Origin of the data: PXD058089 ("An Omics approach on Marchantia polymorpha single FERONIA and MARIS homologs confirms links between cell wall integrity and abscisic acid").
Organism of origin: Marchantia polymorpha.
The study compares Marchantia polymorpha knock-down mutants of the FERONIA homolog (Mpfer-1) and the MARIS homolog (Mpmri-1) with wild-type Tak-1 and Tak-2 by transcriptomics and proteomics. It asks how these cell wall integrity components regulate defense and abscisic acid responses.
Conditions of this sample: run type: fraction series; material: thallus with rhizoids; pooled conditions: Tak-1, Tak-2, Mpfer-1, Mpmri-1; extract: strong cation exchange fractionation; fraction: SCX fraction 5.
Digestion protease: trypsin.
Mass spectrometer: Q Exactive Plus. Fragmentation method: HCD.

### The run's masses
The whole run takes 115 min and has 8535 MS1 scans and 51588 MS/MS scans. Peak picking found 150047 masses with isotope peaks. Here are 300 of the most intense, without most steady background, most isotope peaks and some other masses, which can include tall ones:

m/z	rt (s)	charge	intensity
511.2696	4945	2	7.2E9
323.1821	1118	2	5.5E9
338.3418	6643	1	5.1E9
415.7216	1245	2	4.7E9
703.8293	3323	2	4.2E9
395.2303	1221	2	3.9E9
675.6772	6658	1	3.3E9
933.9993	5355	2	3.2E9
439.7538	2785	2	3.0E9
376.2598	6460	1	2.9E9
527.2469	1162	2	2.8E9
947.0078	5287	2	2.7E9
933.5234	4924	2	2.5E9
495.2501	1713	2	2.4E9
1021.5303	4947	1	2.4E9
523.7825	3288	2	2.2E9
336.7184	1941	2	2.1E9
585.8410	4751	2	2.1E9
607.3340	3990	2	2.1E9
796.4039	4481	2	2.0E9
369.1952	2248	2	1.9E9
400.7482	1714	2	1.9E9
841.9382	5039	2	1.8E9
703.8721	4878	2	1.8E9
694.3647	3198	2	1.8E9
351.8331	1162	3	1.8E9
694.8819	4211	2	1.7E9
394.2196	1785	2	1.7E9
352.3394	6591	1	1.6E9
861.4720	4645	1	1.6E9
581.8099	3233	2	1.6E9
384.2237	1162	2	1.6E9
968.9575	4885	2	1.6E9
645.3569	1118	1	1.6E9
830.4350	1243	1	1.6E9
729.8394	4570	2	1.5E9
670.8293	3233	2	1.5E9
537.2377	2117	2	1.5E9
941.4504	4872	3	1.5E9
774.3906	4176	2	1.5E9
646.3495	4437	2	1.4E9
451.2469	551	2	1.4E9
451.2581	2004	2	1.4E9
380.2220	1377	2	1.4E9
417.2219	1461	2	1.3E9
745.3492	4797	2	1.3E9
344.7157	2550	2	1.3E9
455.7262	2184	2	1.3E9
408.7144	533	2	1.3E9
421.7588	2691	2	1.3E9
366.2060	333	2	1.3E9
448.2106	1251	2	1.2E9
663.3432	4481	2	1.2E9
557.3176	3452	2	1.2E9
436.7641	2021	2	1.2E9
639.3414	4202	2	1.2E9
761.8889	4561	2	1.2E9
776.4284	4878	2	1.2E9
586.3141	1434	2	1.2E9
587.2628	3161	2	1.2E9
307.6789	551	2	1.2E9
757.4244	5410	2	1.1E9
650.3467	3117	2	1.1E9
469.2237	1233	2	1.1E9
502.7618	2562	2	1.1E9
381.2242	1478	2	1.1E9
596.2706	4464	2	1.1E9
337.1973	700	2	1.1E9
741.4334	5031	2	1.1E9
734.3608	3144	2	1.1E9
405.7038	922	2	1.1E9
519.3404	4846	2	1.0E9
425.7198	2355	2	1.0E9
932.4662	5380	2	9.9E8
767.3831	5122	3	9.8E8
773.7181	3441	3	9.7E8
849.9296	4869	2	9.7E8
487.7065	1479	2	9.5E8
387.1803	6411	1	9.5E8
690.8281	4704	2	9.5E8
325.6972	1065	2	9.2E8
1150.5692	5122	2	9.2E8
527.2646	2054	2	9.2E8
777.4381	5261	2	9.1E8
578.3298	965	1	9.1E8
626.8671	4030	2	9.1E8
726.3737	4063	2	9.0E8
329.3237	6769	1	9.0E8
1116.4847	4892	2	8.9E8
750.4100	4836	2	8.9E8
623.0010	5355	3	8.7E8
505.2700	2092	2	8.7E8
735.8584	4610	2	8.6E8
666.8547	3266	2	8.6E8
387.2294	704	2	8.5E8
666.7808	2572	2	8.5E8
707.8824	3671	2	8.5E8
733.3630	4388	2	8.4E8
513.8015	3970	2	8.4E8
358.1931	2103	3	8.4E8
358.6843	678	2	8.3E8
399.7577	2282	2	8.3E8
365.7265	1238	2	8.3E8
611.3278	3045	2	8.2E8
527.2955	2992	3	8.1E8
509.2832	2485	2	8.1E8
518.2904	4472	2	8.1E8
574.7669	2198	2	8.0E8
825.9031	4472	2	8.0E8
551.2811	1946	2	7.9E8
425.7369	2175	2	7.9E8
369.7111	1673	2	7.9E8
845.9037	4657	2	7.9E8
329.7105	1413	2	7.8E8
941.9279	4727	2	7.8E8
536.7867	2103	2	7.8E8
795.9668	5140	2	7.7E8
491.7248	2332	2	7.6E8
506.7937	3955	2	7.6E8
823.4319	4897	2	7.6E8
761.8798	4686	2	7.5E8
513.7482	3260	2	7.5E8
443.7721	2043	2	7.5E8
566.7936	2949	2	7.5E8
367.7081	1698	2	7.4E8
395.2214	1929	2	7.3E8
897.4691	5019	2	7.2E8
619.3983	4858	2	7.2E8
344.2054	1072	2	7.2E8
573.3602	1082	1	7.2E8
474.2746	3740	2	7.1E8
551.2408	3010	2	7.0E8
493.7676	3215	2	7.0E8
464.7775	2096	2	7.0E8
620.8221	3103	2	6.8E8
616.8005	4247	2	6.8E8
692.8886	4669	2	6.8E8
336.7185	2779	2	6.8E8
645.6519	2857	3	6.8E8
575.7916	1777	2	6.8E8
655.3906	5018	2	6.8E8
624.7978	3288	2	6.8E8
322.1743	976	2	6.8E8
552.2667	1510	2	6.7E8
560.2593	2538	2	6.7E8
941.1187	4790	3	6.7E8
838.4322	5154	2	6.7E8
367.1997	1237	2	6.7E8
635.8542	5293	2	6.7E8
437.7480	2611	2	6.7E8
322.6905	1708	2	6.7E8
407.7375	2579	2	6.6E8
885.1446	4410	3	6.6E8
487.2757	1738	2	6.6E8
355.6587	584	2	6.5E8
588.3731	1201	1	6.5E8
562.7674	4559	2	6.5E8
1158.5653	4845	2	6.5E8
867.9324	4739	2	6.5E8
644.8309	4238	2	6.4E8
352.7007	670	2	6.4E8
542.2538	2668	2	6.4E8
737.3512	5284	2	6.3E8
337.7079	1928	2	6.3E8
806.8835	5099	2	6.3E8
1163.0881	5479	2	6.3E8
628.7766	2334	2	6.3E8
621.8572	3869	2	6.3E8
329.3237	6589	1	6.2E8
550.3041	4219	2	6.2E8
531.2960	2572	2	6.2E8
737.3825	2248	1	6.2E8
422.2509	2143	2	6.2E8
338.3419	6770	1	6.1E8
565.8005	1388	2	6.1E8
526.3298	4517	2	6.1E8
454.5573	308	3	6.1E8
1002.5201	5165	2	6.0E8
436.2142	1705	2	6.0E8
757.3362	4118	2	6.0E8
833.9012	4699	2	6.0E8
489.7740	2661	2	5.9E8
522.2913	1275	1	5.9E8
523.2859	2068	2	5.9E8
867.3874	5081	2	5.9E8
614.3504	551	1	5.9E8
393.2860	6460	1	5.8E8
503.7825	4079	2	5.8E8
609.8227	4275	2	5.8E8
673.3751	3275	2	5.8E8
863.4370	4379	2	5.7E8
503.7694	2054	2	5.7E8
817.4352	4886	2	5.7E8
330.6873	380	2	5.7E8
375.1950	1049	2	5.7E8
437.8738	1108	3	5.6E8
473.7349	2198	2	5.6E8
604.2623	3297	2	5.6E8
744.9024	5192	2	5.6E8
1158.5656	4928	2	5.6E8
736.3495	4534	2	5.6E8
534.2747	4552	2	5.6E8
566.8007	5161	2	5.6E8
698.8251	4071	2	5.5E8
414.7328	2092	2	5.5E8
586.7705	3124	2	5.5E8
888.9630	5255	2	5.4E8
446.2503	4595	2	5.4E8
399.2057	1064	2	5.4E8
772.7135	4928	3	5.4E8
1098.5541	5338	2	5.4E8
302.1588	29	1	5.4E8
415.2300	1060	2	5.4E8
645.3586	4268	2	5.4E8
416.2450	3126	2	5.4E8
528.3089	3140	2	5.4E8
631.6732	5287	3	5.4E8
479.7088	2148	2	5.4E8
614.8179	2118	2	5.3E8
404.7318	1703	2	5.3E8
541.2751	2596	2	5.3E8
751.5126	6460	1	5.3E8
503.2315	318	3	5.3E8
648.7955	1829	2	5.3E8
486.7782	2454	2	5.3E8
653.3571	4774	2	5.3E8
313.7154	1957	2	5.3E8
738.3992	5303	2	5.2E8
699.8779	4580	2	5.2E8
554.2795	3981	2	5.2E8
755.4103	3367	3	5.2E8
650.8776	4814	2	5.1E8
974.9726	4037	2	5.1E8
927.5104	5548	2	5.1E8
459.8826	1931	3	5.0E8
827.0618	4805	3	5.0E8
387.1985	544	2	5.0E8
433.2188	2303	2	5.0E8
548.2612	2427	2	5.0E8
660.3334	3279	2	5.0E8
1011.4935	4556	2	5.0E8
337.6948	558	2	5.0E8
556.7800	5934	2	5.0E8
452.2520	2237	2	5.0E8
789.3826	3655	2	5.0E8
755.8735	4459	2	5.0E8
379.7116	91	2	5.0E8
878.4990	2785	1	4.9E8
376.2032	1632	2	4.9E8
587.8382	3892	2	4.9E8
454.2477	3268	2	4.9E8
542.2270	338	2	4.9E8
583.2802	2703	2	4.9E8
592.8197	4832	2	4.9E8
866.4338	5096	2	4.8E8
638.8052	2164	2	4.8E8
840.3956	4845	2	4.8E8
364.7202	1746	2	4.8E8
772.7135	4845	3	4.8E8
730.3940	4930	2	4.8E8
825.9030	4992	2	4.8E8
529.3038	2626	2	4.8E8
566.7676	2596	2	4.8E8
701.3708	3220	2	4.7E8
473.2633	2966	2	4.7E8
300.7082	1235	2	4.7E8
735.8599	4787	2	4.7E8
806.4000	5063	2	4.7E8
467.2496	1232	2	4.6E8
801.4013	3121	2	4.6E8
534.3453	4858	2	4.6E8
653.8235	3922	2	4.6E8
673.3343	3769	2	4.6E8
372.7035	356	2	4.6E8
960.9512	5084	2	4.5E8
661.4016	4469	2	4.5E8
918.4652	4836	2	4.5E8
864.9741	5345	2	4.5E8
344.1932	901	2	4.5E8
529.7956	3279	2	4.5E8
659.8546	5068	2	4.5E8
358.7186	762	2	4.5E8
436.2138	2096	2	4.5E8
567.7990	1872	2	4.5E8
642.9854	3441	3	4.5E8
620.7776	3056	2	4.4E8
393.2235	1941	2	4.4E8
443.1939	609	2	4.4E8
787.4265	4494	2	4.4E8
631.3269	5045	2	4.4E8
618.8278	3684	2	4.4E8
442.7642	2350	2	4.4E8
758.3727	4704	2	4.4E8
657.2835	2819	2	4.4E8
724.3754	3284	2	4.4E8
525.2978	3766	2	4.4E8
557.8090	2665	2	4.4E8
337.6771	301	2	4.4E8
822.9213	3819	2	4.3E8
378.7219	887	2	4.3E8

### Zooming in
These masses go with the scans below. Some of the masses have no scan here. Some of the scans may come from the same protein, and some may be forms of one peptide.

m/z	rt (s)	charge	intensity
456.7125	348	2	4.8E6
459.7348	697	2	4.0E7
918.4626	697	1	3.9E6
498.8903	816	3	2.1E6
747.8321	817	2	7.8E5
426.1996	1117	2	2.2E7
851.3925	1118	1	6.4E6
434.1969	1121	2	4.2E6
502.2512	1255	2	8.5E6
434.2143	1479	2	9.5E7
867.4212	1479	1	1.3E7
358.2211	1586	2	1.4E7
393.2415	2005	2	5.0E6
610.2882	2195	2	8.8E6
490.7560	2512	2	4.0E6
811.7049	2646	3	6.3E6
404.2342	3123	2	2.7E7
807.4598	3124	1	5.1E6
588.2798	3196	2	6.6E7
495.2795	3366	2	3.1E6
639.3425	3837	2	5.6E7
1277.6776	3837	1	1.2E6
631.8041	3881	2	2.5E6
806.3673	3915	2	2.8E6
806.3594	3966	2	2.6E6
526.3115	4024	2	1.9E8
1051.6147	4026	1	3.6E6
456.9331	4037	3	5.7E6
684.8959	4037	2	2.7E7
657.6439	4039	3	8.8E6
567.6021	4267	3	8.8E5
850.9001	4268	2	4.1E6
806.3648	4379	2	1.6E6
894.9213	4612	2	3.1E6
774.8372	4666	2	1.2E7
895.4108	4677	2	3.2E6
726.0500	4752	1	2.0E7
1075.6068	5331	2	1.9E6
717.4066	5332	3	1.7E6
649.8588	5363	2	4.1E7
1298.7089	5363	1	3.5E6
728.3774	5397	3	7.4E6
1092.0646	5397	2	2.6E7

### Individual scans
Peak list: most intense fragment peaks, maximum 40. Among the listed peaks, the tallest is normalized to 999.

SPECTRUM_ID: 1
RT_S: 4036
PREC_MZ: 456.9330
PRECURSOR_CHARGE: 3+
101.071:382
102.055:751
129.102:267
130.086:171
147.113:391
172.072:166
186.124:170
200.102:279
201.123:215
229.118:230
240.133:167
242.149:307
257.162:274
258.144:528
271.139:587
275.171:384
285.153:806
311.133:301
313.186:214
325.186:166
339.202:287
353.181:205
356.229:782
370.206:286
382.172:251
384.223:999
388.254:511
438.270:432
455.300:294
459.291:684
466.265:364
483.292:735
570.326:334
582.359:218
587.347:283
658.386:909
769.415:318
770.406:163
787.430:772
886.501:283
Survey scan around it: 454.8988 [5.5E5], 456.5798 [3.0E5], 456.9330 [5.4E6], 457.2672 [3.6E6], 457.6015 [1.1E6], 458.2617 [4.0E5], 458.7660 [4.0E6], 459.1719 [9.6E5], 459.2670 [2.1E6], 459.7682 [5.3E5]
Ions assigned: 147.113: y1, 275.171: y2, 388.254: y3, 459.291: y4, 587.347: y5, 658.386: y6, 787.430: y7, 886.501: y8, 285.153: b3, 384.223: b4, 483.292: b5, 582.359: b6, 129.102: y1-H2O, 130.086: y1-NH3, 258.144: y2-NH3, 570.326: y5-NH3, 769.415: y7-H2O, 770.406: y7-NH3, 466.265: b5-NH3, 257.162: a3, 356.229: a4, 455.300: a5, 172.072: int GN, 200.102: int AQ, 201.123: int VE-CO, 229.118: int VE, 242.149: int LQ, 271.139: int GNV, 313.186: int NVV, 370.206: int GNVV, 101.071: immonium Q, 102.055: immonium E
Sequences that fit:
  LGNVVVEAQALQK (99%)
Source protein: ABC transporter domain-containing protein (AXG93_531s1170, A0A176VP08)

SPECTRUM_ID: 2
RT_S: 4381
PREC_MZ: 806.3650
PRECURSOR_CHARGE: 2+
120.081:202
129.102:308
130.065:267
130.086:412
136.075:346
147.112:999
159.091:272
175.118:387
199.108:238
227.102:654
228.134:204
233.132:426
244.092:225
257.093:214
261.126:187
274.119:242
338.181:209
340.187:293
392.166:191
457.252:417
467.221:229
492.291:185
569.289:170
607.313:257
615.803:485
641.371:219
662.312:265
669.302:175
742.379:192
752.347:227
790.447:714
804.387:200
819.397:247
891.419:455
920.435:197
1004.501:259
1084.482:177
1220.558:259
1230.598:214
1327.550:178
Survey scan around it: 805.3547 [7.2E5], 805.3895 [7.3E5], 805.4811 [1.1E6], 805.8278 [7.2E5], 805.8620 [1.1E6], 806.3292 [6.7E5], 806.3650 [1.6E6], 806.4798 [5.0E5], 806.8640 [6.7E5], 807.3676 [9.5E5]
Ions assigned: 175.118: y1, 492.291: y4, 607.313: y5, 819.397: y7, 1220.558: y11, 261.126: b2, 392.166: b3, 233.132: a2, 120.081: immonium F
Sequences that fit:
  M[Oxidation]IMGQDTPDN[Deamidated]GFLR (90%)
  MIM[Oxidation]GQDTPDN[Deamidated]GFLR (5%)
The site of the modification is ambiguous.
Source protein: ABC transporter domain-containing protein (AXG93_531s1170, A0A176VP08)

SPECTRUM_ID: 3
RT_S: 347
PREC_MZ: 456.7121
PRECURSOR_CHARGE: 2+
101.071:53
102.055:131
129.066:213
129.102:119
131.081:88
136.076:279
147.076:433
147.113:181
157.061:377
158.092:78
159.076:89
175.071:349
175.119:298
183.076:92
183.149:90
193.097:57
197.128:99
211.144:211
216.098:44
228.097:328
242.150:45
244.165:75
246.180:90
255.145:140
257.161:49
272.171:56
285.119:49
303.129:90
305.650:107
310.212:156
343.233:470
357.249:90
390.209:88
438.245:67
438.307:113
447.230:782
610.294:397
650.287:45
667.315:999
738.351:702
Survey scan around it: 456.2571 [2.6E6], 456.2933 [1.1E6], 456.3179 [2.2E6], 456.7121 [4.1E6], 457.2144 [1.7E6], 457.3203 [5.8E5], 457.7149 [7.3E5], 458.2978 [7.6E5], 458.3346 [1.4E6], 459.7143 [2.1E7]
Ions assigned: 175.119: y1, 390.209: y3, 447.230: y4, 610.294: y5, 305.650: y5^2, 667.315: y6, 738.351: y7, 175.071: b2, 303.129: b4, 158.092: y1-NH3, 650.287: y6-NH3, 157.061: b2-H2O, 228.097: b3-H2O, 285.119: b4-H2O, 147.076: a2, 129.066: int AG, 131.081: int SA-CO, 159.076: int SA, 216.098: int SQ, 101.071: immonium Q, 136.076: immonium Y
Sequences that fit:
  SSAGYGSQR (99%)
Source protein: Uncharacterized protein (AXG93_793s1010, A0A176W265)

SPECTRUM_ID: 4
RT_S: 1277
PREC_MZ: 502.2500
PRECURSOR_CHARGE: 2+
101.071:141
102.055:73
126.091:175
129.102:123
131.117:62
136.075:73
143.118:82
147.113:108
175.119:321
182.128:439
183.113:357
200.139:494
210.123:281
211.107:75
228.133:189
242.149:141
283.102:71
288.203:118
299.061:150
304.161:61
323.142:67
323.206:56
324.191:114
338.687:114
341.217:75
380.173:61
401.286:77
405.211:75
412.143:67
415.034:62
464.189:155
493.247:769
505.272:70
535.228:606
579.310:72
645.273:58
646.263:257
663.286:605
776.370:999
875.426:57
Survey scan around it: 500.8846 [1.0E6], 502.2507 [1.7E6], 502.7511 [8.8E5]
Ions assigned: 175.119: y1, 304.161: y2, 464.189: y3, 535.228: y4, 663.286: y5, 776.370: y6, 228.133: b2, 341.217: b3, 645.273: y5-H2O, 646.263: y5-NH3, 323.142: y5-H2O^2, 380.173: y6-NH3^2, 210.123: b2-H2O, 211.107: b2-NH3, 323.206: b3-H2O, 324.191: b3-NH3, 101.071: a1, 200.139: a2, 493.247: p-H2O^2, 242.149: int LQ, 102.055: immonium E
Sequences that fit:
  QVLQAC[Carbamidomethyl]ER (90%)
Source protein: Coatomer subunit alpha (AXG93_3671s1210, A0A176WJ72)

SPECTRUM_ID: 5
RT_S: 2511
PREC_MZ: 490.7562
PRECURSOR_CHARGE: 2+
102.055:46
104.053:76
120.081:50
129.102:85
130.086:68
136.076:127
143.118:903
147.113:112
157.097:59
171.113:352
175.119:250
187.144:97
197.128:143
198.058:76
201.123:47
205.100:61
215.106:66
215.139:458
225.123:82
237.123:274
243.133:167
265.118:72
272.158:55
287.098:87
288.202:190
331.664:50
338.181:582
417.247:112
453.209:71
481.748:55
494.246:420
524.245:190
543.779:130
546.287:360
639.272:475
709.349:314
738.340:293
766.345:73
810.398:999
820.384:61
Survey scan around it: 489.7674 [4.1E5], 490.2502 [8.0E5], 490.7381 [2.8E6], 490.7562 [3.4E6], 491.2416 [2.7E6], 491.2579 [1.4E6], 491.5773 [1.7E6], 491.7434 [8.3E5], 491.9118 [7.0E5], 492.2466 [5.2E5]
Ions assigned: 175.119: y1, 288.202: y2, 417.247: y3, 546.287: y4, 709.349: y5, 810.398: y6, 171.113: b2, 272.158: b3, 143.118: a2, 481.748: p-H2O^2, 201.123: int VT, 237.123: int TY-CO, 265.118: int TY, 102.055: immonium E, 136.076: immonium Y
Sequences that fit:
  AVTYEELR (99%)
Source protein: Ribosomal RNA-processing protein 14/surfeit locus protein 6 C-terminal domain-containing protein (AXG93_4343s1250, A0A176VU80)
Probably mixed in: ELVDADYR, charge 2, m/z 490.74; its peaks: 243.133: b2, 338.181: y2, 453.209: y3, 524.245: y4, 639.272: y5, 738.340: y6

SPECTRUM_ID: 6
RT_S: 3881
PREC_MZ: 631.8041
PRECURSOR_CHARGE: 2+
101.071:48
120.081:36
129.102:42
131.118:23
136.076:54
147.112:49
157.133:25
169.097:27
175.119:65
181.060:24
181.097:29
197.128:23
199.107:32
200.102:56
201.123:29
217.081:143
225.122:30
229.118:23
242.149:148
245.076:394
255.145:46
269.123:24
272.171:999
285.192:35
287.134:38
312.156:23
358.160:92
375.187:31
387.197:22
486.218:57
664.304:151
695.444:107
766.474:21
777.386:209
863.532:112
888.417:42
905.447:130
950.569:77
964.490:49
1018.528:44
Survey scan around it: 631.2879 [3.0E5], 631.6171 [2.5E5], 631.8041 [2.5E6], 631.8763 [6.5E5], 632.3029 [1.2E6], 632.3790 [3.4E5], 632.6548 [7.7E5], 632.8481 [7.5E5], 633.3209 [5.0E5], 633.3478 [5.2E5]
Ions assigned: 175.119: y1, 272.171: y2, 387.197: y3, 664.304: y5, 777.386: y6, 905.447: y7, 1018.528: y8, 245.076: b2, 358.160: b3, 486.218: b4, 255.145: y2-NH3, 888.417: y7-NH3, 217.081: a2, 242.149: int LQ, 101.071: immonium Q, 136.076: immonium Y
Sequences that fit:
  DELQLNYDPR (99%)
Source protein: Coatomer subunit alpha (AXG93_3671s1210, A0A176WJ72)

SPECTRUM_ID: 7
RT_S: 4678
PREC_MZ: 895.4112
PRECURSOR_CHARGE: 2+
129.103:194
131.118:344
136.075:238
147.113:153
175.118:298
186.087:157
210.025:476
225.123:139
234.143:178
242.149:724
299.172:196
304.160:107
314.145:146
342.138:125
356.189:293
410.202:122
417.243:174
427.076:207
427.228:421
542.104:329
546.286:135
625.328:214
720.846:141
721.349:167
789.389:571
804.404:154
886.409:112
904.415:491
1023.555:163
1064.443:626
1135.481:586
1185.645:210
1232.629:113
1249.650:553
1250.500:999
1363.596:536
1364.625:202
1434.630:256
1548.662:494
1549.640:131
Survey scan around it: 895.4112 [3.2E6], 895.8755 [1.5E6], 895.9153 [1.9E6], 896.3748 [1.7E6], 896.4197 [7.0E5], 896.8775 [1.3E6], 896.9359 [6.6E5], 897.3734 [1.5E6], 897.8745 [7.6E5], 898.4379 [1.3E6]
Ions assigned: 175.118: y1, 304.160: y2, 417.243: y3, 546.286: y4, 789.389: y6, 904.415: y7, 1064.443: y8, 1135.481: y9, 1250.500: y10, 1363.596: y11, 1434.630: y12, 1548.662: y13, 242.149: b2, 356.189: b3, 427.228: b4, 886.409: b8, 225.123: b2-NH3, 410.202: b4-NH3, 186.087: int NA, 299.172: int NAL, 314.145: int QNA
Sequences that fit:
  LQNALDAC[Carbamidomethyl]N[Deamidated]GWELER (99%)
Source protein: ABC transporter domain-containing protein (AXG93_531s1170, A0A176VP08)

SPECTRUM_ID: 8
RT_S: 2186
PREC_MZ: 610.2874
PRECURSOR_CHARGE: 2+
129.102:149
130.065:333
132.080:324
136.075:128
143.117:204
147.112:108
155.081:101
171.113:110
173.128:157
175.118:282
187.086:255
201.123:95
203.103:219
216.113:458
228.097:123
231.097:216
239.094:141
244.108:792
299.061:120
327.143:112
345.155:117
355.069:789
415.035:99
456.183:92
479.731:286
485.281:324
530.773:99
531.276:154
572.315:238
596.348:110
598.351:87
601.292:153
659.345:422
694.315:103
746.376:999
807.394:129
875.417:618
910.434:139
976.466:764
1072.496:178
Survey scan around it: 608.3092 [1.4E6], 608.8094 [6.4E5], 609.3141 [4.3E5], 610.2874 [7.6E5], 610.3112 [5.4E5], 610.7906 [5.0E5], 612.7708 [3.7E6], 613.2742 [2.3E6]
Ions assigned: 175.118: y1, 485.281: y4, 572.315: y5, 659.345: y6, 746.376: y7, 875.417: y8, 976.466: y9, 244.108: b2, 345.155: b3, 479.731: y9-H2O^2, 327.143: b3-H2O, 456.183: b4-H2O, 216.113: a2, 203.103: int TE-CO, 231.097: int TE
Sequences that fit:
  GWTESSSPNVR (99%)
Source protein: Coatomer subunit alpha (AXG93_3671s1210, A0A176WJ72)

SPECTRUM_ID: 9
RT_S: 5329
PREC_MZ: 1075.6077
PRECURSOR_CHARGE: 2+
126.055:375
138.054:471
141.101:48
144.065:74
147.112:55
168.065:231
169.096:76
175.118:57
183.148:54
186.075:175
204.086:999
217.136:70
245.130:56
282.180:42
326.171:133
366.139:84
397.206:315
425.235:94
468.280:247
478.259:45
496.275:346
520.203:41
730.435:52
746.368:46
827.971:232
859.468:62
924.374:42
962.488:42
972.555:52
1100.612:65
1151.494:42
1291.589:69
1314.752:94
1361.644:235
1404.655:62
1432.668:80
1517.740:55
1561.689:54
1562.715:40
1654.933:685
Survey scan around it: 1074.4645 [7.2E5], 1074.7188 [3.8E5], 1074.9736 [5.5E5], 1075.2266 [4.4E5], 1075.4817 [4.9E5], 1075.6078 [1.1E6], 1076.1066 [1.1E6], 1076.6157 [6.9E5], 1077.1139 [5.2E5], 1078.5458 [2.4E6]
Ions assigned: 147.112: y1, 730.435: y7, 972.555: y9, 1100.612: y10, 1314.752: y12, 1654.933: y16, 827.971: y16^2, 169.096: b2, 282.180: b3, 397.206: b4, 496.275: b5, 478.259: b5-H2O, 141.101: a2, 468.280: a5, 326.171: int PID, 425.235: int PIDV
Sequences that fit:
  APIDVPSGVTIQLEGQSLVVK (90%)
Source protein: Large ribosomal subunit protein uL6c (AXG93_4773s1370, A0A176WJX4)

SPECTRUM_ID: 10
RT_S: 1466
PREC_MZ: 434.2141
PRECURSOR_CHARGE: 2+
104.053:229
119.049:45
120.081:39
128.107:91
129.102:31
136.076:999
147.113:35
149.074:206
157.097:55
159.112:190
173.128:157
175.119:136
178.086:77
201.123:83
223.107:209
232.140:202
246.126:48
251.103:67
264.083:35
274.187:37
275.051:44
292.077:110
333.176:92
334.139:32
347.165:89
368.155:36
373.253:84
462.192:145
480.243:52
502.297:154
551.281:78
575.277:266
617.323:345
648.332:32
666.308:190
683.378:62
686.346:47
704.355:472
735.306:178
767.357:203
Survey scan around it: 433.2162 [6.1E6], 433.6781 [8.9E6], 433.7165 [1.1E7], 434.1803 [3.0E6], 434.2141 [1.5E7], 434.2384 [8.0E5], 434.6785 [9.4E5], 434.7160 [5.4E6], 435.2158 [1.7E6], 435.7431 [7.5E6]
Ions assigned: 175.119: y1, 274.187: y2, 373.253: y3, 502.297: y4, 617.323: y5, 704.355: y6, 251.103: b2, 686.346: y6-H2O, 223.107: a2, 136.076: immonium Y
Sequences that fit:
  YSDEVVR (99%)
Source protein: Large ribosomal subunit protein uL6c (AXG93_4773s1370, A0A176WJX4)

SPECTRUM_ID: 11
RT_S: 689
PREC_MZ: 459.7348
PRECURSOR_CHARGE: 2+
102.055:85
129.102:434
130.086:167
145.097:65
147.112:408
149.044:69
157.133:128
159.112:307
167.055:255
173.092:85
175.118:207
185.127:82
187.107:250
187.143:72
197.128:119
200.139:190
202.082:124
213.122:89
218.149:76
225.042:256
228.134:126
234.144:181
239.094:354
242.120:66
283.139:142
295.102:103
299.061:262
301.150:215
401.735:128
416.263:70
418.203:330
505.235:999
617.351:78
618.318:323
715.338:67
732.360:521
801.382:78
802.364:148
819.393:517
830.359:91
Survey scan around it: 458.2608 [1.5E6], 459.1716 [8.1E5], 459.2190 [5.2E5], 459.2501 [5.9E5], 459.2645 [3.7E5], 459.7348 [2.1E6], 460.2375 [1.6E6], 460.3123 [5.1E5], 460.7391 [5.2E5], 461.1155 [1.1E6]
Ions assigned: 175.118: y1, 418.203: y4, 505.235: y5, 618.318: y6, 732.360: y7, 819.393: y8, 187.107: b2, 301.150: b3, 715.338: y7-NH3, 801.382: y8-H2O, 802.364: y8-NH3, 283.139: b3-H2O, 159.112: a2, 200.139: int NL-CO, 202.082: int SN, 228.134: int NL, 102.055: immonium E
Sequences that fit:
  VSNLSGGER (99%)
Source protein: ABC transporter domain-containing protein (AXG93_531s1170, A0A176VP08)

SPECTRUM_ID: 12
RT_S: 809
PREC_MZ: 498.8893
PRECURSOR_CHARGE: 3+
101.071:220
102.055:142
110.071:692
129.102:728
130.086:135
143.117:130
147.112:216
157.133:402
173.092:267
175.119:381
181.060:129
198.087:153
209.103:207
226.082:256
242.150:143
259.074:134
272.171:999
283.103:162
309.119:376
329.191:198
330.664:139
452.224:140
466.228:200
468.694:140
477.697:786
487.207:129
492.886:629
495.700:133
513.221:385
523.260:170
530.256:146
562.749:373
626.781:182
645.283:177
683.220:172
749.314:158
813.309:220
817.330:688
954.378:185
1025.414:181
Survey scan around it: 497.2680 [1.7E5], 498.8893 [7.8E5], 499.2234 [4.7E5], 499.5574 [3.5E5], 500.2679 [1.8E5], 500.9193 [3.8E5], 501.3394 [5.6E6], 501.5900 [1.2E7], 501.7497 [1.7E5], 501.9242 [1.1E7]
Ions assigned: 175.119: y1, 272.171: y2, 530.256: y4, 645.283: y5, 817.330: y7, 477.697: y8^2, 513.221: y9^2, 562.749: y10^2, 626.781: y12^2, 468.694: y8-H2O^2, 226.082: b2-NH3, 283.103: b3-NH3, 452.224: b5-H2O, 523.260: b6-H2O, 330.664: b7-H2O^2, 101.071: a1, 492.886: p-H2O^3, 209.103: int AH, 242.150: int AVA, 102.055: immonium E, 110.071: immonium H
Sequences that fit:
  QNGAVAHGDDEEPR (99%)
Source protein: Coatomer subunit alpha (AXG93_3671s1210, A0A176WJ72)

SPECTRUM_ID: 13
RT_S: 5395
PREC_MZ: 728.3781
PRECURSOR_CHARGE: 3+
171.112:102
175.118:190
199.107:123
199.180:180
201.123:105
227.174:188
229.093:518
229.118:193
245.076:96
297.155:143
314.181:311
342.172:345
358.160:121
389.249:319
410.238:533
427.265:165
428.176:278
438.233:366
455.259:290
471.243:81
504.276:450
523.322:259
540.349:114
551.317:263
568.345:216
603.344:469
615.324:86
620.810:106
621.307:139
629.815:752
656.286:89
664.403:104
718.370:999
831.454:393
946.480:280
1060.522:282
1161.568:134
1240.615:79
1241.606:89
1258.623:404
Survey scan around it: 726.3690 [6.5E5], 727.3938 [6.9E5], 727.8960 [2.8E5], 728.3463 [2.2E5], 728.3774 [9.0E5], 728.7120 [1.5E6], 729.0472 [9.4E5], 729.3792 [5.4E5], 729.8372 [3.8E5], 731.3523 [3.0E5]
Ions assigned: 175.118: y1, 389.249: y3, 504.276: y4, 603.344: y5, 718.370: y6, 831.454: y7, 946.480: y8, 1060.522: y9, 1161.568: y10, 1258.623: y11, 629.815: y11^2, 229.093: b3, 342.172: b4, 455.259: b5, 568.345: b6, 1240.615: y11-H2O, 1241.606: y11-NH3, 620.810: y11-H2O^2, 621.307: y11-NH3^2, 438.233: b5-NH3, 551.317: b6-NH3, 664.403: b7-NH3, 314.181: a4, 427.265: a5, 540.349: a6, 171.112: int PT-CO, 199.107: int PT, 199.180: int LL-CO, 201.123: int LD-CO, 227.174: int LL, 229.118: int LD, 245.076: int DE, 358.160: int LDE, 428.176: int PTND, 471.243: int LLDE, 656.286: int PTNDLD
Sequences that fit:
  GGNLLLLDEPTNDLDVDTLR (99%)
Source protein: ABC transporter domain-containing protein (AXG93_531s1170, A0A176VP08)

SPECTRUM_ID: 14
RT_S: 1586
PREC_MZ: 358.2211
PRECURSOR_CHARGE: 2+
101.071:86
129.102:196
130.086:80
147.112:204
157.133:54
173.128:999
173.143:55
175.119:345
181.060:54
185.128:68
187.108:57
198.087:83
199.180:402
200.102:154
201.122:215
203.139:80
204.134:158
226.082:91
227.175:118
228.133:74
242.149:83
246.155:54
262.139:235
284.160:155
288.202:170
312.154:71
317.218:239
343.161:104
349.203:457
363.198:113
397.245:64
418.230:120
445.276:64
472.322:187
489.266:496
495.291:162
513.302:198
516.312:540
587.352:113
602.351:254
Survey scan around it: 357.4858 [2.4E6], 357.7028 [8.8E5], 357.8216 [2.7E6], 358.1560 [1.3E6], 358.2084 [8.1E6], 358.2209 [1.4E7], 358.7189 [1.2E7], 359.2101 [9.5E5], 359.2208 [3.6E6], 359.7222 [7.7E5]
Ions assigned: 147.112: y1, 262.139: y2, 418.230: y4, 489.266: y5, 602.351: y6, 227.175: b2, 129.102: y1-H2O, 130.086: y1-NH3, 199.180: a2, 228.133: int AGV, 242.149: int LAG, 343.161: int AGVD
Sequences that fit:
  ILAGVDK (95%)
Source protein: ABC transporter domain-containing protein (AXG93_531s1170, A0A176VP08)

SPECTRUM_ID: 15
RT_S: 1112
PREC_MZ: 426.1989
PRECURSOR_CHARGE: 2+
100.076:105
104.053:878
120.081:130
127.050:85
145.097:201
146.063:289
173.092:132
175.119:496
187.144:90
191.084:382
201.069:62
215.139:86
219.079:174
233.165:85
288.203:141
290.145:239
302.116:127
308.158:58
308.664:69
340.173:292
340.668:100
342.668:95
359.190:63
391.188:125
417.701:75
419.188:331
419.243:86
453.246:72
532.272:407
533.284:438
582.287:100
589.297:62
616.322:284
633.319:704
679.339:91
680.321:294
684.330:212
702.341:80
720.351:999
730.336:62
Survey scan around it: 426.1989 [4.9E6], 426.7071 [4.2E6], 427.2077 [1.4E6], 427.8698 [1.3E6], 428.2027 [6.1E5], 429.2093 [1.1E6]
Ions assigned: 175.119: y1, 290.145: y2, 419.188: y3, 532.272: y4, 633.319: y5, 720.351: y6, 219.079: b2, 308.158: y5-H2O^2, 702.341: y6-H2O, 201.069: b2-H2O, 302.116: b3-H2O, 191.084: a2, 187.144: int TL-CO, 215.139: int TL, 104.053: immonium M
Sequences that fit:
  MSTLEDR (99%)
Source protein: Coatomer subunit alpha (AXG93_3671s1210, A0A176WJ72)

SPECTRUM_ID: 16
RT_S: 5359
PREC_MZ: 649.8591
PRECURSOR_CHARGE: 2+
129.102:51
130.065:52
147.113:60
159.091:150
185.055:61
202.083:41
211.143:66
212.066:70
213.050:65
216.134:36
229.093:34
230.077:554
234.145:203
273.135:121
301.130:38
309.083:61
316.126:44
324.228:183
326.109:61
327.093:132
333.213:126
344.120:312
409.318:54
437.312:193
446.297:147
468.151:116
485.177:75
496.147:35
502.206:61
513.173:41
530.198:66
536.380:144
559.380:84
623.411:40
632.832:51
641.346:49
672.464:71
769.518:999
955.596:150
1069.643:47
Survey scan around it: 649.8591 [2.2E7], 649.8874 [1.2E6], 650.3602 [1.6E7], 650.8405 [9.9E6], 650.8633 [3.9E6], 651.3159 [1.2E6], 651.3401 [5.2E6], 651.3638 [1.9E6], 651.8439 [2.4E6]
Ions assigned: 147.113: y1, 234.145: y2, 333.213: y3, 446.297: y4, 559.380: y5, 672.464: y6, 769.518: y7, 955.596: y8, 1069.643: y9, 230.077: b2, 344.120: b3, 530.198: b4, 129.102: y1-H2O, 216.134: y2-H2O, 212.066: b2-H2O, 213.050: b2-NH3, 326.109: b3-H2O, 327.093: b3-NH3, 513.173: b4-NH3, 202.083: a2, 316.126: a3, 502.206: a4, 641.346: p-NH3^2, 211.143: int PL, 229.093: int NN, 273.135: int NW-CO, 301.130: int NW, 324.228: int PLL, 437.312: int PLLL, 536.380: int PLLLV, 623.411: int PLLLVS, 159.091: immonium W
Sequences that fit:
  DNNWPLLLVSK (99%)
Source protein: Coatomer subunit alpha (AXG93_3671s1210, A0A176WJ72)

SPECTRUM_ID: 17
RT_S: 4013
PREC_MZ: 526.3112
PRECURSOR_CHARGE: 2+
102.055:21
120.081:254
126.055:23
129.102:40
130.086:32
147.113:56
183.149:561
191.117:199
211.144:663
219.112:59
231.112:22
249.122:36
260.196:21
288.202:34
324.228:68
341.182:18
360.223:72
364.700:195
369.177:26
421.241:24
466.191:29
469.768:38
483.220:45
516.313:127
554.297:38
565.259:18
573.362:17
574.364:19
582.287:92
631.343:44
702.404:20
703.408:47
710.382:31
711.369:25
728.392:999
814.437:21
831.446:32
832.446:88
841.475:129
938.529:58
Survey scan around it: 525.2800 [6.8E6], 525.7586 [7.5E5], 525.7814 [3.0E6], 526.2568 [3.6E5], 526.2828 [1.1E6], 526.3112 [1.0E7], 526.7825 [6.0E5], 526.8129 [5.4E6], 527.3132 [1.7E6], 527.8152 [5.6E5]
Ions assigned: 147.113: y1, 360.223: y3, 516.313: y5, 631.343: y6, 728.392: y7, 364.700: y7^2, 841.475: y8, 421.241: y8^2, 938.529: y9, 469.768: y9^2, 211.144: b2, 324.228: b3, 129.102: y1-H2O, 130.086: y1-NH3, 710.382: y7-H2O, 711.369: y7-NH3, 183.149: a2, 369.177: int PDGV, 483.220: int PDGVN, 582.287: int PDGVNV
Sequences that fit:
  LPIPDGVNVK (99%)
Source protein: Large ribosomal subunit protein uL6c (AXG93_4773s1370, A0A176WJX4)

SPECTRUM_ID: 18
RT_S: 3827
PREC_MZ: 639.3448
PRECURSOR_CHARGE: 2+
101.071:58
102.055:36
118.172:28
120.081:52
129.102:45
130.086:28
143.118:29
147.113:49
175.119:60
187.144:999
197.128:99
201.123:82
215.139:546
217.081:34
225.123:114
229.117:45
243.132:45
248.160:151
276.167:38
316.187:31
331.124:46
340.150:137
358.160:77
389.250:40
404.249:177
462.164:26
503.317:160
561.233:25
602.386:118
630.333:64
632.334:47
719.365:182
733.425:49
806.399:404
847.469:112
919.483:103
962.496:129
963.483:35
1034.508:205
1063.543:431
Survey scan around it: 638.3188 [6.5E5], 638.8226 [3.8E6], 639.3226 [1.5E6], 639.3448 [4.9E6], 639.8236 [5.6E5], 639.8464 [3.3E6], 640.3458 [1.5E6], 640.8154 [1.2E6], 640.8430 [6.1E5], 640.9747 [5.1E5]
Ions assigned: 147.113: y1, 248.160: y2, 404.249: y4, 503.317: y5, 602.386: y6, 733.425: y7, 847.469: y8, 962.496: y9, 1063.543: y10, 215.139: b2, 316.187: b3, 129.102: y1-H2O, 130.086: y1-NH3, 197.128: b2-H2O, 187.144: a2, 630.333: p-H2O^2, 201.123: int VT, 217.081: int TD, 331.124: int TDN, 462.164: int TDNM
Sequences that fit:
  TLTDNMVVGVTK (99%)
Source protein: Large ribosomal subunit protein uL6c (AXG93_4773s1370, A0A176WJX4)
Probably mixed in: ELDLSSNELTR, charge 2, m/z 638.82; its peaks: 175.119: y1, 243.132: b2, 276.167: y2, 358.160: b3, 389.250: y3, 632.334: y5, 719.365: y6, 806.399: y7, 919.483: y8, 1034.508: y9

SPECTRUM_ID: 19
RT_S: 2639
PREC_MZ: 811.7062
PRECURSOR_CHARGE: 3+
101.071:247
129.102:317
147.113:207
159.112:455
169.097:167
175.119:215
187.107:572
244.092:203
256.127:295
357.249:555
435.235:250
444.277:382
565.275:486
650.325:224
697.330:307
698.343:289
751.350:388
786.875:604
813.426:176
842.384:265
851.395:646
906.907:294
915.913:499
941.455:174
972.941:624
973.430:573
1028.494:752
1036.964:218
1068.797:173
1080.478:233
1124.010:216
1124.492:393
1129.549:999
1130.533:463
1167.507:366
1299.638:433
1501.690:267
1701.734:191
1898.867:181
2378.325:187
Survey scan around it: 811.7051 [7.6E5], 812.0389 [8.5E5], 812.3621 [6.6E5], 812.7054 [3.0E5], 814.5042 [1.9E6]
Ions assigned: 147.113: y1, 357.249: y3, 444.277: y4, 941.455: y9, 1028.494: y10, 1129.549: y11, 565.275: y11^2, 1299.638: y13, 650.325: y13^2, 1501.690: y15, 751.350: y15^2, 786.875: y16^2, 851.395: y17^2, 915.913: y18^2, 972.941: y19^2, 1036.964: y20^2, 1080.478: y21^2, 1124.010: y22^2, 1167.507: y23^2, 187.107: b2, 129.102: y1-H2O, 842.384: y17-H2O^2, 906.907: y18-H2O^2, 169.097: b2-H2O, 256.127: b3-H2O, 159.112: a2, 244.092: int NE, 435.235: int HSPL, 101.071: immonium Q
Sequences that fit:
  VSSSQNEEASDGITSEGSSHSPLK (99%)
Source protein: Uncharacterized protein (AXG93_961s1000, A0A176VRU1)

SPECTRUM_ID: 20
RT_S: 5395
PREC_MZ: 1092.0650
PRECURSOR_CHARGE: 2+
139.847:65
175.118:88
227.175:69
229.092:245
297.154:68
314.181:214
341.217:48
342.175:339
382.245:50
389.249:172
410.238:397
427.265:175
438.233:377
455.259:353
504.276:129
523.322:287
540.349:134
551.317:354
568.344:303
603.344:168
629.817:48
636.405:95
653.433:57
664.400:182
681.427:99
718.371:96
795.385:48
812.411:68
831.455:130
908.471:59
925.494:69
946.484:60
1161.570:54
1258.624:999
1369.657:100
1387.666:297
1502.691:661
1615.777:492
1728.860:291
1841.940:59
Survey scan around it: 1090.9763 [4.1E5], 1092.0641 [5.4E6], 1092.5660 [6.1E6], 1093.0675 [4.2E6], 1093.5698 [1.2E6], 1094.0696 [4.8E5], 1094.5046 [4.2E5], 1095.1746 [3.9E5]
The same neutral mass as scan 13, in a different charge state and at about the same time. The peaks in common include scan 13's y4, y5, y6, y7, y8, y10, y11 and y11^2.
Ions assigned: 175.118: y1, 389.249: y3, 504.276: y4, 603.344: y5, 718.371: y6, 831.455: y7, 946.484: y8, 1161.570: y10, 1258.624: y11, 629.817: y11^2, 1387.666: y12, 1502.691: y13, 1615.777: y14, 1728.860: y15, 1841.940: y16, 229.092: b3, 342.175: b4, 455.259: b5, 568.344: b6, 681.427: b7, 925.494: b9, 1369.657: y12-H2O, 438.233: b5-NH3, 551.317: b6-NH3, 664.400: b7-NH3, 908.471: b9-NH3, 314.181: a4, 427.265: a5, 540.349: a6, 653.433: a7, 227.175: int LL, 341.217: int NLL
Sequences that fit:
  GGNLLLLDEPTNDLDVDTLR (99%)
Source protein: ABC transporter domain-containing protein (AXG93_531s1170, A0A176VP08)

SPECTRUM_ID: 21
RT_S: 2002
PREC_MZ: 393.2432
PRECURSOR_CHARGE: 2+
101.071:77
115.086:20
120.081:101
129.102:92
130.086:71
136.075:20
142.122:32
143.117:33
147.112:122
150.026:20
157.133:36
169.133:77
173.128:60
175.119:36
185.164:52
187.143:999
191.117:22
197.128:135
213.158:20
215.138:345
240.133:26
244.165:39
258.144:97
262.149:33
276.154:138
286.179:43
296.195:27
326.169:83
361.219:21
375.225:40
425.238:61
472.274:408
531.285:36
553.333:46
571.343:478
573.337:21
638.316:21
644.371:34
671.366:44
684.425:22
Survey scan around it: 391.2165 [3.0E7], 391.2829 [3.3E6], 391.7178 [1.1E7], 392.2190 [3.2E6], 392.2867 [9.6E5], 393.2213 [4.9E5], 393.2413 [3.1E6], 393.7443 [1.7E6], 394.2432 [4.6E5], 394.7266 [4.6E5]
Ions assigned: 147.112: y1, 276.154: y2, 375.225: y3, 472.274: y4, 571.343: y5, 684.425: y6, 215.138: b2, 129.102: y1-H2O, 130.086: y1-NH3, 258.144: y2-H2O, 553.333: y5-H2O, 197.128: b2-H2O, 296.195: b3-H2O, 187.143: a2, 185.164: int IV-CO, 213.158: int IV, 326.169: int PVE, 425.238: int VPVE
Sequences that fit:
  TIVPVEK (99%)
Source protein: Ribosomal RNA-processing protein 14/surfeit locus protein 6 C-terminal domain-containing protein (AXG93_4343s1250, A0A176VU80)

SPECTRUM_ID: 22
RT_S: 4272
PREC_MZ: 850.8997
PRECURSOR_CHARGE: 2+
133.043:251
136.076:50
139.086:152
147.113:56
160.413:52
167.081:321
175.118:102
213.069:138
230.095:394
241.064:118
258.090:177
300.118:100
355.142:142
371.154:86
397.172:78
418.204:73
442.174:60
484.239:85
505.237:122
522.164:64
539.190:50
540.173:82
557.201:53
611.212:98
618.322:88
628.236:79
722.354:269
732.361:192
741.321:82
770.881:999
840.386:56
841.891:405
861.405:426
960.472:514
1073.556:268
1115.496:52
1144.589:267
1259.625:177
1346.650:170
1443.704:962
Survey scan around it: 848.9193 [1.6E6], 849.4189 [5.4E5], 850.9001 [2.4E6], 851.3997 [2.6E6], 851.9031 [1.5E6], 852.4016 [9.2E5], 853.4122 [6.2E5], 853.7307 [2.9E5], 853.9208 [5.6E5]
Ions assigned: 175.118: y1, 418.204: y4, 505.237: y5, 618.322: y6, 732.361: y7, 861.405: y8, 960.472: y9, 1073.556: y10, 1144.589: y11, 1259.625: y12, 1346.650: y13, 1443.704: y14, 722.354: y14^2, 770.881: y15^2, 258.090: b2, 355.142: b3, 442.174: b4, 557.201: b5, 628.236: b6, 741.321: b7, 840.386: b8, 539.190: b5-H2O, 133.043: a1, 230.095: a2, 841.891: p-H2O^2, 300.118: int PSD, 371.154: int PSDA, 397.172: int PPSD, 484.239: int PSDAL
Sequences that fit:
  C[Carbamidomethyl]PPSDALVENLSGGER (99%)
Source protein: ABC transporter domain-containing protein (AXG93_531s1170, A0A176VP08)

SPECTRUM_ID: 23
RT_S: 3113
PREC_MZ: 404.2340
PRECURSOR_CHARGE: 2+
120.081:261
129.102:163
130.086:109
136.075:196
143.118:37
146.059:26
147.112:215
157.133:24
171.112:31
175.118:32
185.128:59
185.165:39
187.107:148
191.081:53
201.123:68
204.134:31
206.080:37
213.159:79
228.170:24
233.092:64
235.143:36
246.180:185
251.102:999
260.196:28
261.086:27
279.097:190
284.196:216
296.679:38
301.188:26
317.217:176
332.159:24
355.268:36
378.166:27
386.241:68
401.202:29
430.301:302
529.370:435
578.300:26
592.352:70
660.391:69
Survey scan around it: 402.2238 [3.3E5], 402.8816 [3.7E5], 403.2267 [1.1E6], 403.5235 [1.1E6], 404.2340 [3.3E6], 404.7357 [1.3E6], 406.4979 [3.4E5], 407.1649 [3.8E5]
Ions assigned: 147.112: y1, 246.180: y2, 317.217: y3, 430.301: y4, 529.370: y5, 279.097: b2, 378.166: b3, 129.102: y1-H2O, 130.086: y1-NH3, 228.170: y2-H2O, 261.086: b2-H2O, 251.102: a2, 143.118: int AV-CO, 157.133: int LA-CO, 171.112: int AV, 185.128: int LA, 185.165: int VL-CO, 213.159: int VL, 284.196: int VLA, 136.075: immonium Y
Sequences that fit:
  DYVLAVK (99%)
Source protein: Coatomer subunit alpha (AXG93_3671s1210, A0A176WJ72)

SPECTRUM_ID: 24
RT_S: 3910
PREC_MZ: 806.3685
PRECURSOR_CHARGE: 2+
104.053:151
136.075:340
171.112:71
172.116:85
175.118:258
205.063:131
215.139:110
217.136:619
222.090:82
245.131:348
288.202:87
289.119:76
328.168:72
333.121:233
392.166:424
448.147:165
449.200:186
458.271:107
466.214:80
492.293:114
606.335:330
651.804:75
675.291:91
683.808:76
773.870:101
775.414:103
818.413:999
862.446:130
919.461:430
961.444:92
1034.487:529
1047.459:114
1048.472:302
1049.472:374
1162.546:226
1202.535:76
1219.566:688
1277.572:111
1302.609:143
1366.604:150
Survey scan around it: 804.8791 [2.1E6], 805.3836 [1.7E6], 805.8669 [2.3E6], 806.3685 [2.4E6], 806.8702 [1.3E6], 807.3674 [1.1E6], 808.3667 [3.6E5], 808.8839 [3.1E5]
Ions assigned: 175.118: y1, 288.202: y2, 492.293: y4, 606.335: y5, 818.413: y7, 919.461: y8, 1034.487: y9, 1162.546: y10, 1219.566: y11, 1366.604: y12, 683.808: y12^2, 245.131: b2, 392.166: b3, 1202.535: y11-NH3, 1302.609: y12-CH4SO, 651.804: y12-CH4SO^2, 675.291: y12-NH3^2, 328.168: b3-CH4SO, 217.136: a2, 773.870: p-CH4SO^2, 205.063: int M[Oxidation]G, 333.121: int M[Oxidation]GQ, 448.147: int M[Oxidation]GQD, 104.053: immonium M
Sequences that fit:
  MIM[Oxidation]GQDTPDNGFLR with an M+1 precursor (99%)
Source protein: ABC transporter domain-containing protein (AXG93_531s1170, A0A176VP08)

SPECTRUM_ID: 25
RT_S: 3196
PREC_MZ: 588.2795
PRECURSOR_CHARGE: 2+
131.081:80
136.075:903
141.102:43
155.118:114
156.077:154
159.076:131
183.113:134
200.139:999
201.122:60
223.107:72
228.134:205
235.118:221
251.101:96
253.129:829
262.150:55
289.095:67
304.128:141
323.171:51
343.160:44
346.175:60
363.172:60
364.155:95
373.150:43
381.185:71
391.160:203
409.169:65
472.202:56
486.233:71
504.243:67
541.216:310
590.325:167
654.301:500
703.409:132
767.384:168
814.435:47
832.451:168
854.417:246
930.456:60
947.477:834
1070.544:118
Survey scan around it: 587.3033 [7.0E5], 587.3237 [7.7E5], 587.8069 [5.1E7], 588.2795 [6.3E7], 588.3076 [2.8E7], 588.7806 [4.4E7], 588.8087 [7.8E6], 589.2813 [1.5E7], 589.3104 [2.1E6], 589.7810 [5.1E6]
Ions assigned: -
Sequences that fit: no confident match
A peptide near this m/z would explain some peaks: NIDEINTLSR, charge 2, m/z 587.81; its peaks: 228.134: b2, 262.150: y2, 343.160: b3, 472.202: b4, 590.325: y5, 703.409: y6, 832.451: y7, 947.477: y8

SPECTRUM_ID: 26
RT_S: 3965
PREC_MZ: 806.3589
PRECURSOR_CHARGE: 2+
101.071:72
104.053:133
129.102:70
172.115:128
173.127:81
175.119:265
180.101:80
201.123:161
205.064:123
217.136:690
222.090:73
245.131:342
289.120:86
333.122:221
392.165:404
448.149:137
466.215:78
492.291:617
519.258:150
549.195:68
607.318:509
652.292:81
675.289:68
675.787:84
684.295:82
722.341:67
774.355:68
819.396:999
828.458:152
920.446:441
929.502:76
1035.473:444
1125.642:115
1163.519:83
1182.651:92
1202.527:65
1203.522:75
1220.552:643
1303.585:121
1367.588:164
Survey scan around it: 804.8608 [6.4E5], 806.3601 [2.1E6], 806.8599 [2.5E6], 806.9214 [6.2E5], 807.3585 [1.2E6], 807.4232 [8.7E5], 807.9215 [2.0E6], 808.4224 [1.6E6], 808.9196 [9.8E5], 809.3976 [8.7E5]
The same precursor as scan 2, but 7 min earlier. A modification may sit on another residue here, which would move the fragments between the two sites. The peaks in common include scan 2's b3, y1, y4, y5, y7 and y11.
Ions assigned: 175.119: y1, 492.291: y4, 607.318: y5, 722.341: y6, 819.396: y7, 920.446: y8, 1035.473: y9, 1163.519: y10, 1220.552: y11, 1367.588: y12, 684.295: y12^2, 245.131: b2, 392.165: b3, 1203.522: y11-NH3, 1303.585: y12-CH4SO, 675.289: y12-H2O^2, 675.787: y12-NH3^2, 217.136: a2, 774.355: p-CH4SO^2, 205.064: int M[Oxidation]G, 333.122: int M[Oxidation]GQ, 448.149: int M[Oxidation]GQD, 101.071: immonium Q, 104.053: immonium M
Sequences that fit:
  MIM[Oxidation]GQDTPDN[Deamidated]GFLR (99%)
Source protein: ABC transporter domain-containing protein (AXG93_531s1170, A0A176VP08)

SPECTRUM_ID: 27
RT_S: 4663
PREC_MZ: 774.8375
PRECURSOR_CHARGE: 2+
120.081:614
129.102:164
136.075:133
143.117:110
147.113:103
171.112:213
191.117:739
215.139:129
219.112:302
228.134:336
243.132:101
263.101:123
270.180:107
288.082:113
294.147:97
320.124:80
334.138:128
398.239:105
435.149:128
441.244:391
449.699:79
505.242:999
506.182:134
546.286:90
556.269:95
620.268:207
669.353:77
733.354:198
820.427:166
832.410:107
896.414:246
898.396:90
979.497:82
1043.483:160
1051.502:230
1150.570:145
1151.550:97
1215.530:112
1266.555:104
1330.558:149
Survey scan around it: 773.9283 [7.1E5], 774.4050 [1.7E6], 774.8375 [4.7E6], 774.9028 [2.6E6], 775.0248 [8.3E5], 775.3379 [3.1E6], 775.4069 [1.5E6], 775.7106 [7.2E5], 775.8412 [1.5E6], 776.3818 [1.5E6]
Ions assigned: 147.113: y1, 294.147: y2, 505.242: y4, 620.268: y5, 733.354: y6, 896.414: y7, 1043.483: y8, 1215.530: y10, 1330.558: y11, 219.112: b2, 334.138: b3, 506.182: b5, 129.102: y1-H2O, 441.244: y4-CH4SO, 556.269: y5-CH4SO, 669.353: y6-CH4SO, 1266.555: y11-CH4SO, 191.117: a2, 263.101: int FD, 288.082: int DGD, 320.124: int FDG, 435.149: int FDGD, 120.081: immonium F, 136.075: immonium Y
Sequences that fit:
  AFDGDFYLDPNM[Oxidation]K (99%)
Source protein: ABC transporter domain-containing protein (AXG93_531s1170, A0A176VP08)

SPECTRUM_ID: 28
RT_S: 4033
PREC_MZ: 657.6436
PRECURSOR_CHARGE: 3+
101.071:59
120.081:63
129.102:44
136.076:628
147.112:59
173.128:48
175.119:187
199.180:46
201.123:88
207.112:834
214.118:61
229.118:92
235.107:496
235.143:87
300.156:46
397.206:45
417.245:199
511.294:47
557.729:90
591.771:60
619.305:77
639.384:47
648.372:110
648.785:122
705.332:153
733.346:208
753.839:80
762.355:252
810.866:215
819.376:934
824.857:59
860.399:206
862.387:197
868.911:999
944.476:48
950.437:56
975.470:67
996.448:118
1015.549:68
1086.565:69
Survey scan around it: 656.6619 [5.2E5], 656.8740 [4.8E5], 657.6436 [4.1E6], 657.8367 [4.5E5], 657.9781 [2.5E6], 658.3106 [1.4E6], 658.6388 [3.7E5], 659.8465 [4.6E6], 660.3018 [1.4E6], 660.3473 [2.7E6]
Ions assigned: -
Sequences that fit: unknown

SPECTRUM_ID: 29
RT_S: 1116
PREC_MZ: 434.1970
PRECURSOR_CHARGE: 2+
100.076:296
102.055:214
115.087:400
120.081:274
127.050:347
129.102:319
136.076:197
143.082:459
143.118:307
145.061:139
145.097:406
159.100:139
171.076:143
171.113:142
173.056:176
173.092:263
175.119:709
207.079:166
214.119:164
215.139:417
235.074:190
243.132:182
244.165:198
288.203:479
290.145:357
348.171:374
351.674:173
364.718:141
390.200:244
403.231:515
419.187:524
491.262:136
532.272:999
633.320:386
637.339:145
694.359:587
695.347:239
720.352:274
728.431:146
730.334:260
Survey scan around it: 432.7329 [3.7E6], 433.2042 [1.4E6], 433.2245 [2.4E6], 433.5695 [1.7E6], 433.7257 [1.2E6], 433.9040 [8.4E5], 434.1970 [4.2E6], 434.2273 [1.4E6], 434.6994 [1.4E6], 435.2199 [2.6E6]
Relative to scan 15, the neutral mass is about 16.00 Da heavier. Shared peaks include that scan's y1, y2, y3, y4, y5 and y6. Shifted by that mass: that scan's b2 to 235.074.
Ions assigned: 175.119: y1, 290.145: y2, 419.187: y3, 532.272: y4, 633.320: y5, 720.352: y6, 235.074: b2, 351.674: y6-H2O^2, 171.076: b2-CH4SO, 207.079: a2, 102.055: immonium E
Sequences that fit:
  M[Oxidation]STLEDR (99%)
Source protein: Coatomer subunit alpha (AXG93_3671s1210, A0A176WJ72)

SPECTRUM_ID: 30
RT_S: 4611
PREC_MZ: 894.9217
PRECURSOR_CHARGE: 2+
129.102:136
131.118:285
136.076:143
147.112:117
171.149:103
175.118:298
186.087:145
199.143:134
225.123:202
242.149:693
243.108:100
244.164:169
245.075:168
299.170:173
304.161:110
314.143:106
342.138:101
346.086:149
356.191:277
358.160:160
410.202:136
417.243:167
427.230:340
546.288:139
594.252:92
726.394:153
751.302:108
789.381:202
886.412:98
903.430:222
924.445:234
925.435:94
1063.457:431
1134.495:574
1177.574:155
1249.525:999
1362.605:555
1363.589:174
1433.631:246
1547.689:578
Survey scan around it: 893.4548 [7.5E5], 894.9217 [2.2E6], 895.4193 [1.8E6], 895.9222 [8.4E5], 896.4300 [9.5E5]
Relative to scan 7, the neutral mass is about 0.98 Da lighter. Shared peaks include scan 7's b3, b4, b8, y1, y2, y3, y4 and y6. Moved by the same mass: scan 7's y7 to 903.430, y8 to 1063.457, y9 to 1134.495, y10 to 1249.525, y11 to 1362.605.
Ions assigned: 175.118: y1, 304.161: y2, 417.243: y3, 546.288: y4, 789.381: y6, 903.430: y7, 1063.457: y8, 1134.495: y9, 1249.525: y10, 1362.605: y11, 1433.631: y12, 1547.689: y13, 242.149: b2, 356.191: b3, 427.230: b4, 886.412: b8, 225.123: b2-NH3, 410.202: b4-NH3, 186.087: int NA, 243.108: int QN, 299.170: int NAL, 314.143: int QNA
Sequences that fit:
  LQNALDAC[Carbamidomethyl]NGWELER (99%)
Source protein: ABC transporter domain-containing protein (AXG93_531s1170, A0A176VP08)

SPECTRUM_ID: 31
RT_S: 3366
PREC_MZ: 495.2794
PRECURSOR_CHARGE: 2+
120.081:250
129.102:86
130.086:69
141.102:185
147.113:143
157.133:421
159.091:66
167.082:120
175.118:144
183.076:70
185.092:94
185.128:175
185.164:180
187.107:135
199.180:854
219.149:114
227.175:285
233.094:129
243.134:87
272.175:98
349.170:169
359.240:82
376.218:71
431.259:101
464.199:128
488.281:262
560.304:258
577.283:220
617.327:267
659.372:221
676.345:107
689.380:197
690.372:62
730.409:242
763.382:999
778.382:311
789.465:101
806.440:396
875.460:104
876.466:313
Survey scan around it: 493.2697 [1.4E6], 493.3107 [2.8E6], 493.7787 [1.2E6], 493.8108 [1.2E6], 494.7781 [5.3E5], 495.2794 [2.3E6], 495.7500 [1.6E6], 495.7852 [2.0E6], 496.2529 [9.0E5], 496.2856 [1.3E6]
Ions assigned: 147.113: y1, 349.170: y3, 464.199: y4, 577.283: y5, 676.345: y6, 763.382: y7, 876.466: y8, 227.175: b2, 129.102: y1-H2O, 130.086: y1-NH3, 199.180: a2
Sequences that fit:
  ILSVLDSDK (99%)
Source protein: Uncharacterized protein (AXG93_961s1000, A0A176VRU1)

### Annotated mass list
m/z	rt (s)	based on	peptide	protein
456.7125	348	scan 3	SSAGYGSQR	Uncharacterized protein (A0A176W265)
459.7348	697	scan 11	VSNLSGGER	ABC transporter domain-containing protein (A0A176VP08)
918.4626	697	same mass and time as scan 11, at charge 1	VSNLSGGER	ABC transporter domain-containing protein (A0A176VP08)
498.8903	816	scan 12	QNGAVAHGDDEEPR	Coatomer subunit alpha (A0A176WJ72)
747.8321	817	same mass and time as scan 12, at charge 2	QNGAVAHGDDEEPR	Coatomer subunit alpha (A0A176WJ72)
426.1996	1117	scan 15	MSTLEDR	Coatomer subunit alpha (A0A176WJ72)
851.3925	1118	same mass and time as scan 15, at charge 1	MSTLEDR	Coatomer subunit alpha (A0A176WJ72)
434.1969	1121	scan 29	M[Oxidation]STLEDR	Coatomer subunit alpha (A0A176WJ72)
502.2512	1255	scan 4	QVLQAC[Carbamidomethyl]ER	Coatomer subunit alpha (A0A176WJ72)
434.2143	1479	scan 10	YSDEVVR	Large ribosomal subunit protein uL6c (A0A176WJX4)
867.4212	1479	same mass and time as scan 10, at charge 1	YSDEVVR	Large ribosomal subunit protein uL6c (A0A176WJX4)
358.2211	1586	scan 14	ILAGVDK	ABC transporter domain-containing protein (A0A176VP08)
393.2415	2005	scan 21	TIVPVEK	Ribosomal RNA-processing protein 14/surfeit locus protein 6 C-terminal domain-containing protein (A0A176VU80)
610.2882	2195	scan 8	GWTESSSPNVR	Coatomer subunit alpha (A0A176WJ72)
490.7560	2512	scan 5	AVTYEELR	Ribosomal RNA-processing protein 14/surfeit locus protein 6 C-terminal domain-containing protein (A0A176VU80)
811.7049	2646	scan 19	VSSSQNEEASDGITSEGSSHSPLK	Uncharacterized protein (A0A176VRU1)
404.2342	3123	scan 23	DYVLAVK	Coatomer subunit alpha (A0A176WJ72)
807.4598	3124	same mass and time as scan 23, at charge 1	DYVLAVK	Coatomer subunit alpha (A0A176WJ72)
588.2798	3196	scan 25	unassigned	-
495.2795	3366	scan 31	ILSVLDSDK	Uncharacterized protein (A0A176VRU1)
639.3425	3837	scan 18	TLTDNMVVGVTK	Large ribosomal subunit protein uL6c (A0A176WJX4)
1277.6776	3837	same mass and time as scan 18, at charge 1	TLTDNMVVGVTK	Large ribosomal subunit protein uL6c (A0A176WJX4)
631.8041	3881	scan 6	DELQLNYDPR	Coatomer subunit alpha (A0A176WJ72)
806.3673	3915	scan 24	MIM[Oxidation]GQDTPDNGFLR with an M+1 precursor	ABC transporter domain-containing protein (A0A176VP08)
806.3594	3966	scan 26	MIM[Oxidation]GQDTPDN[Deamidated]GFLR	ABC transporter domain-containing protein (A0A176VP08)
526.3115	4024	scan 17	LPIPDGVNVK	Large ribosomal subunit protein uL6c (A0A176WJX4)
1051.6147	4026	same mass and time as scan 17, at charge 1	LPIPDGVNVK	Large ribosomal subunit protein uL6c (A0A176WJX4)
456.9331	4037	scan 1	LGNVVVEAQALQK	ABC transporter domain-containing protein (A0A176VP08)
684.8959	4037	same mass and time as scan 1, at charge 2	LGNVVVEAQALQK	ABC transporter domain-containing protein (A0A176VP08)
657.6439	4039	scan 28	unassigned	-
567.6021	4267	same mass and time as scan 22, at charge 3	C[Carbamidomethyl]PPSDALVENLSGGER	ABC transporter domain-containing protein (A0A176VP08)
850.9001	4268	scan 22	C[Carbamidomethyl]PPSDALVENLSGGER	ABC transporter domain-containing protein (A0A176VP08)
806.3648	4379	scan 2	M[Oxidation]IMGQDTPDN[Deamidated]GFLR (site uncertain)	ABC transporter domain-containing protein (A0A176VP08)
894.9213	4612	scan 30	LQNALDAC[Carbamidomethyl]NGWELER	ABC transporter domain-containing protein (A0A176VP08)
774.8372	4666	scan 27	AFDGDFYLDPNM[Oxidation]K	ABC transporter domain-containing protein (A0A176VP08)
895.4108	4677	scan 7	LQNALDAC[Carbamidomethyl]N[Deamidated]GWELER	ABC transporter domain-containing protein (A0A176VP08)
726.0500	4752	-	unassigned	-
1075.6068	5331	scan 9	APIDVPSGVTIQLEGQSLVVK	Large ribosomal subunit protein uL6c (A0A176WJX4)
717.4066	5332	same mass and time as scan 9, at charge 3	APIDVPSGVTIQLEGQSLVVK	Large ribosomal subunit protein uL6c (A0A176WJX4)
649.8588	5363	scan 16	DNNWPLLLVSK	Coatomer subunit alpha (A0A176WJ72)
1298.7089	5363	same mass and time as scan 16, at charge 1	DNNWPLLLVSK	Coatomer subunit alpha (A0A176WJ72)
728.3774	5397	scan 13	GGNLLLLDEPTNDLDVDTLR	ABC transporter domain-containing protein (A0A176VP08)
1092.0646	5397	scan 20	GGNLLLLDEPTNDLDVDTLR	ABC transporter domain-containing protein (A0A176VP08)

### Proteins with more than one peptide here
- Scans 1, 2, 7, 11, 13, 14, 20, 22, 24, 26, 27 and 30: 8 peptides of ABC transporter domain-containing protein (AXG93_531s1170, A0A176VP08). These scans cover residues 151-170, 228-242, 253-268, 421-433, 470-483, 544-552 and 564-583 of its 654 residues.
- Scans 4, 6, 8, 12, 15, 16, 23 and 29: 7 peptides of Coatomer subunit alpha (AXG93_3671s1210, A0A176WJ72). These scans cover residues 806-816, 855-868, 981-991, 1000-1006, 1056-1062, 1136-1143 and 1147-1156 of its 1264 residues.
- Scans 5 and 21: 2 peptides of Ribosomal RNA-processing protein 14/surfeit locus protein 6 C-terminal domain-containing protein (AXG93_4343s1250, A0A176VU80). These scans cover residues 468-475 and 544-550 of its 708 residues.
- Scans 9, 10, 17 and 18: 4 peptides of Large ribosomal subunit protein uL6c (AXG93_4773s1370, A0A176WJX4). These scans cover residues 70-90, 134-145, 179-188 and 228-234 of its 244 residues.
- Scans 19 and 31: 2 peptides of Uncharacterized protein (AXG93_961s1000, A0A176VRU1). These scans cover residues 868-891 and 1461-1469 of its 1510 residues.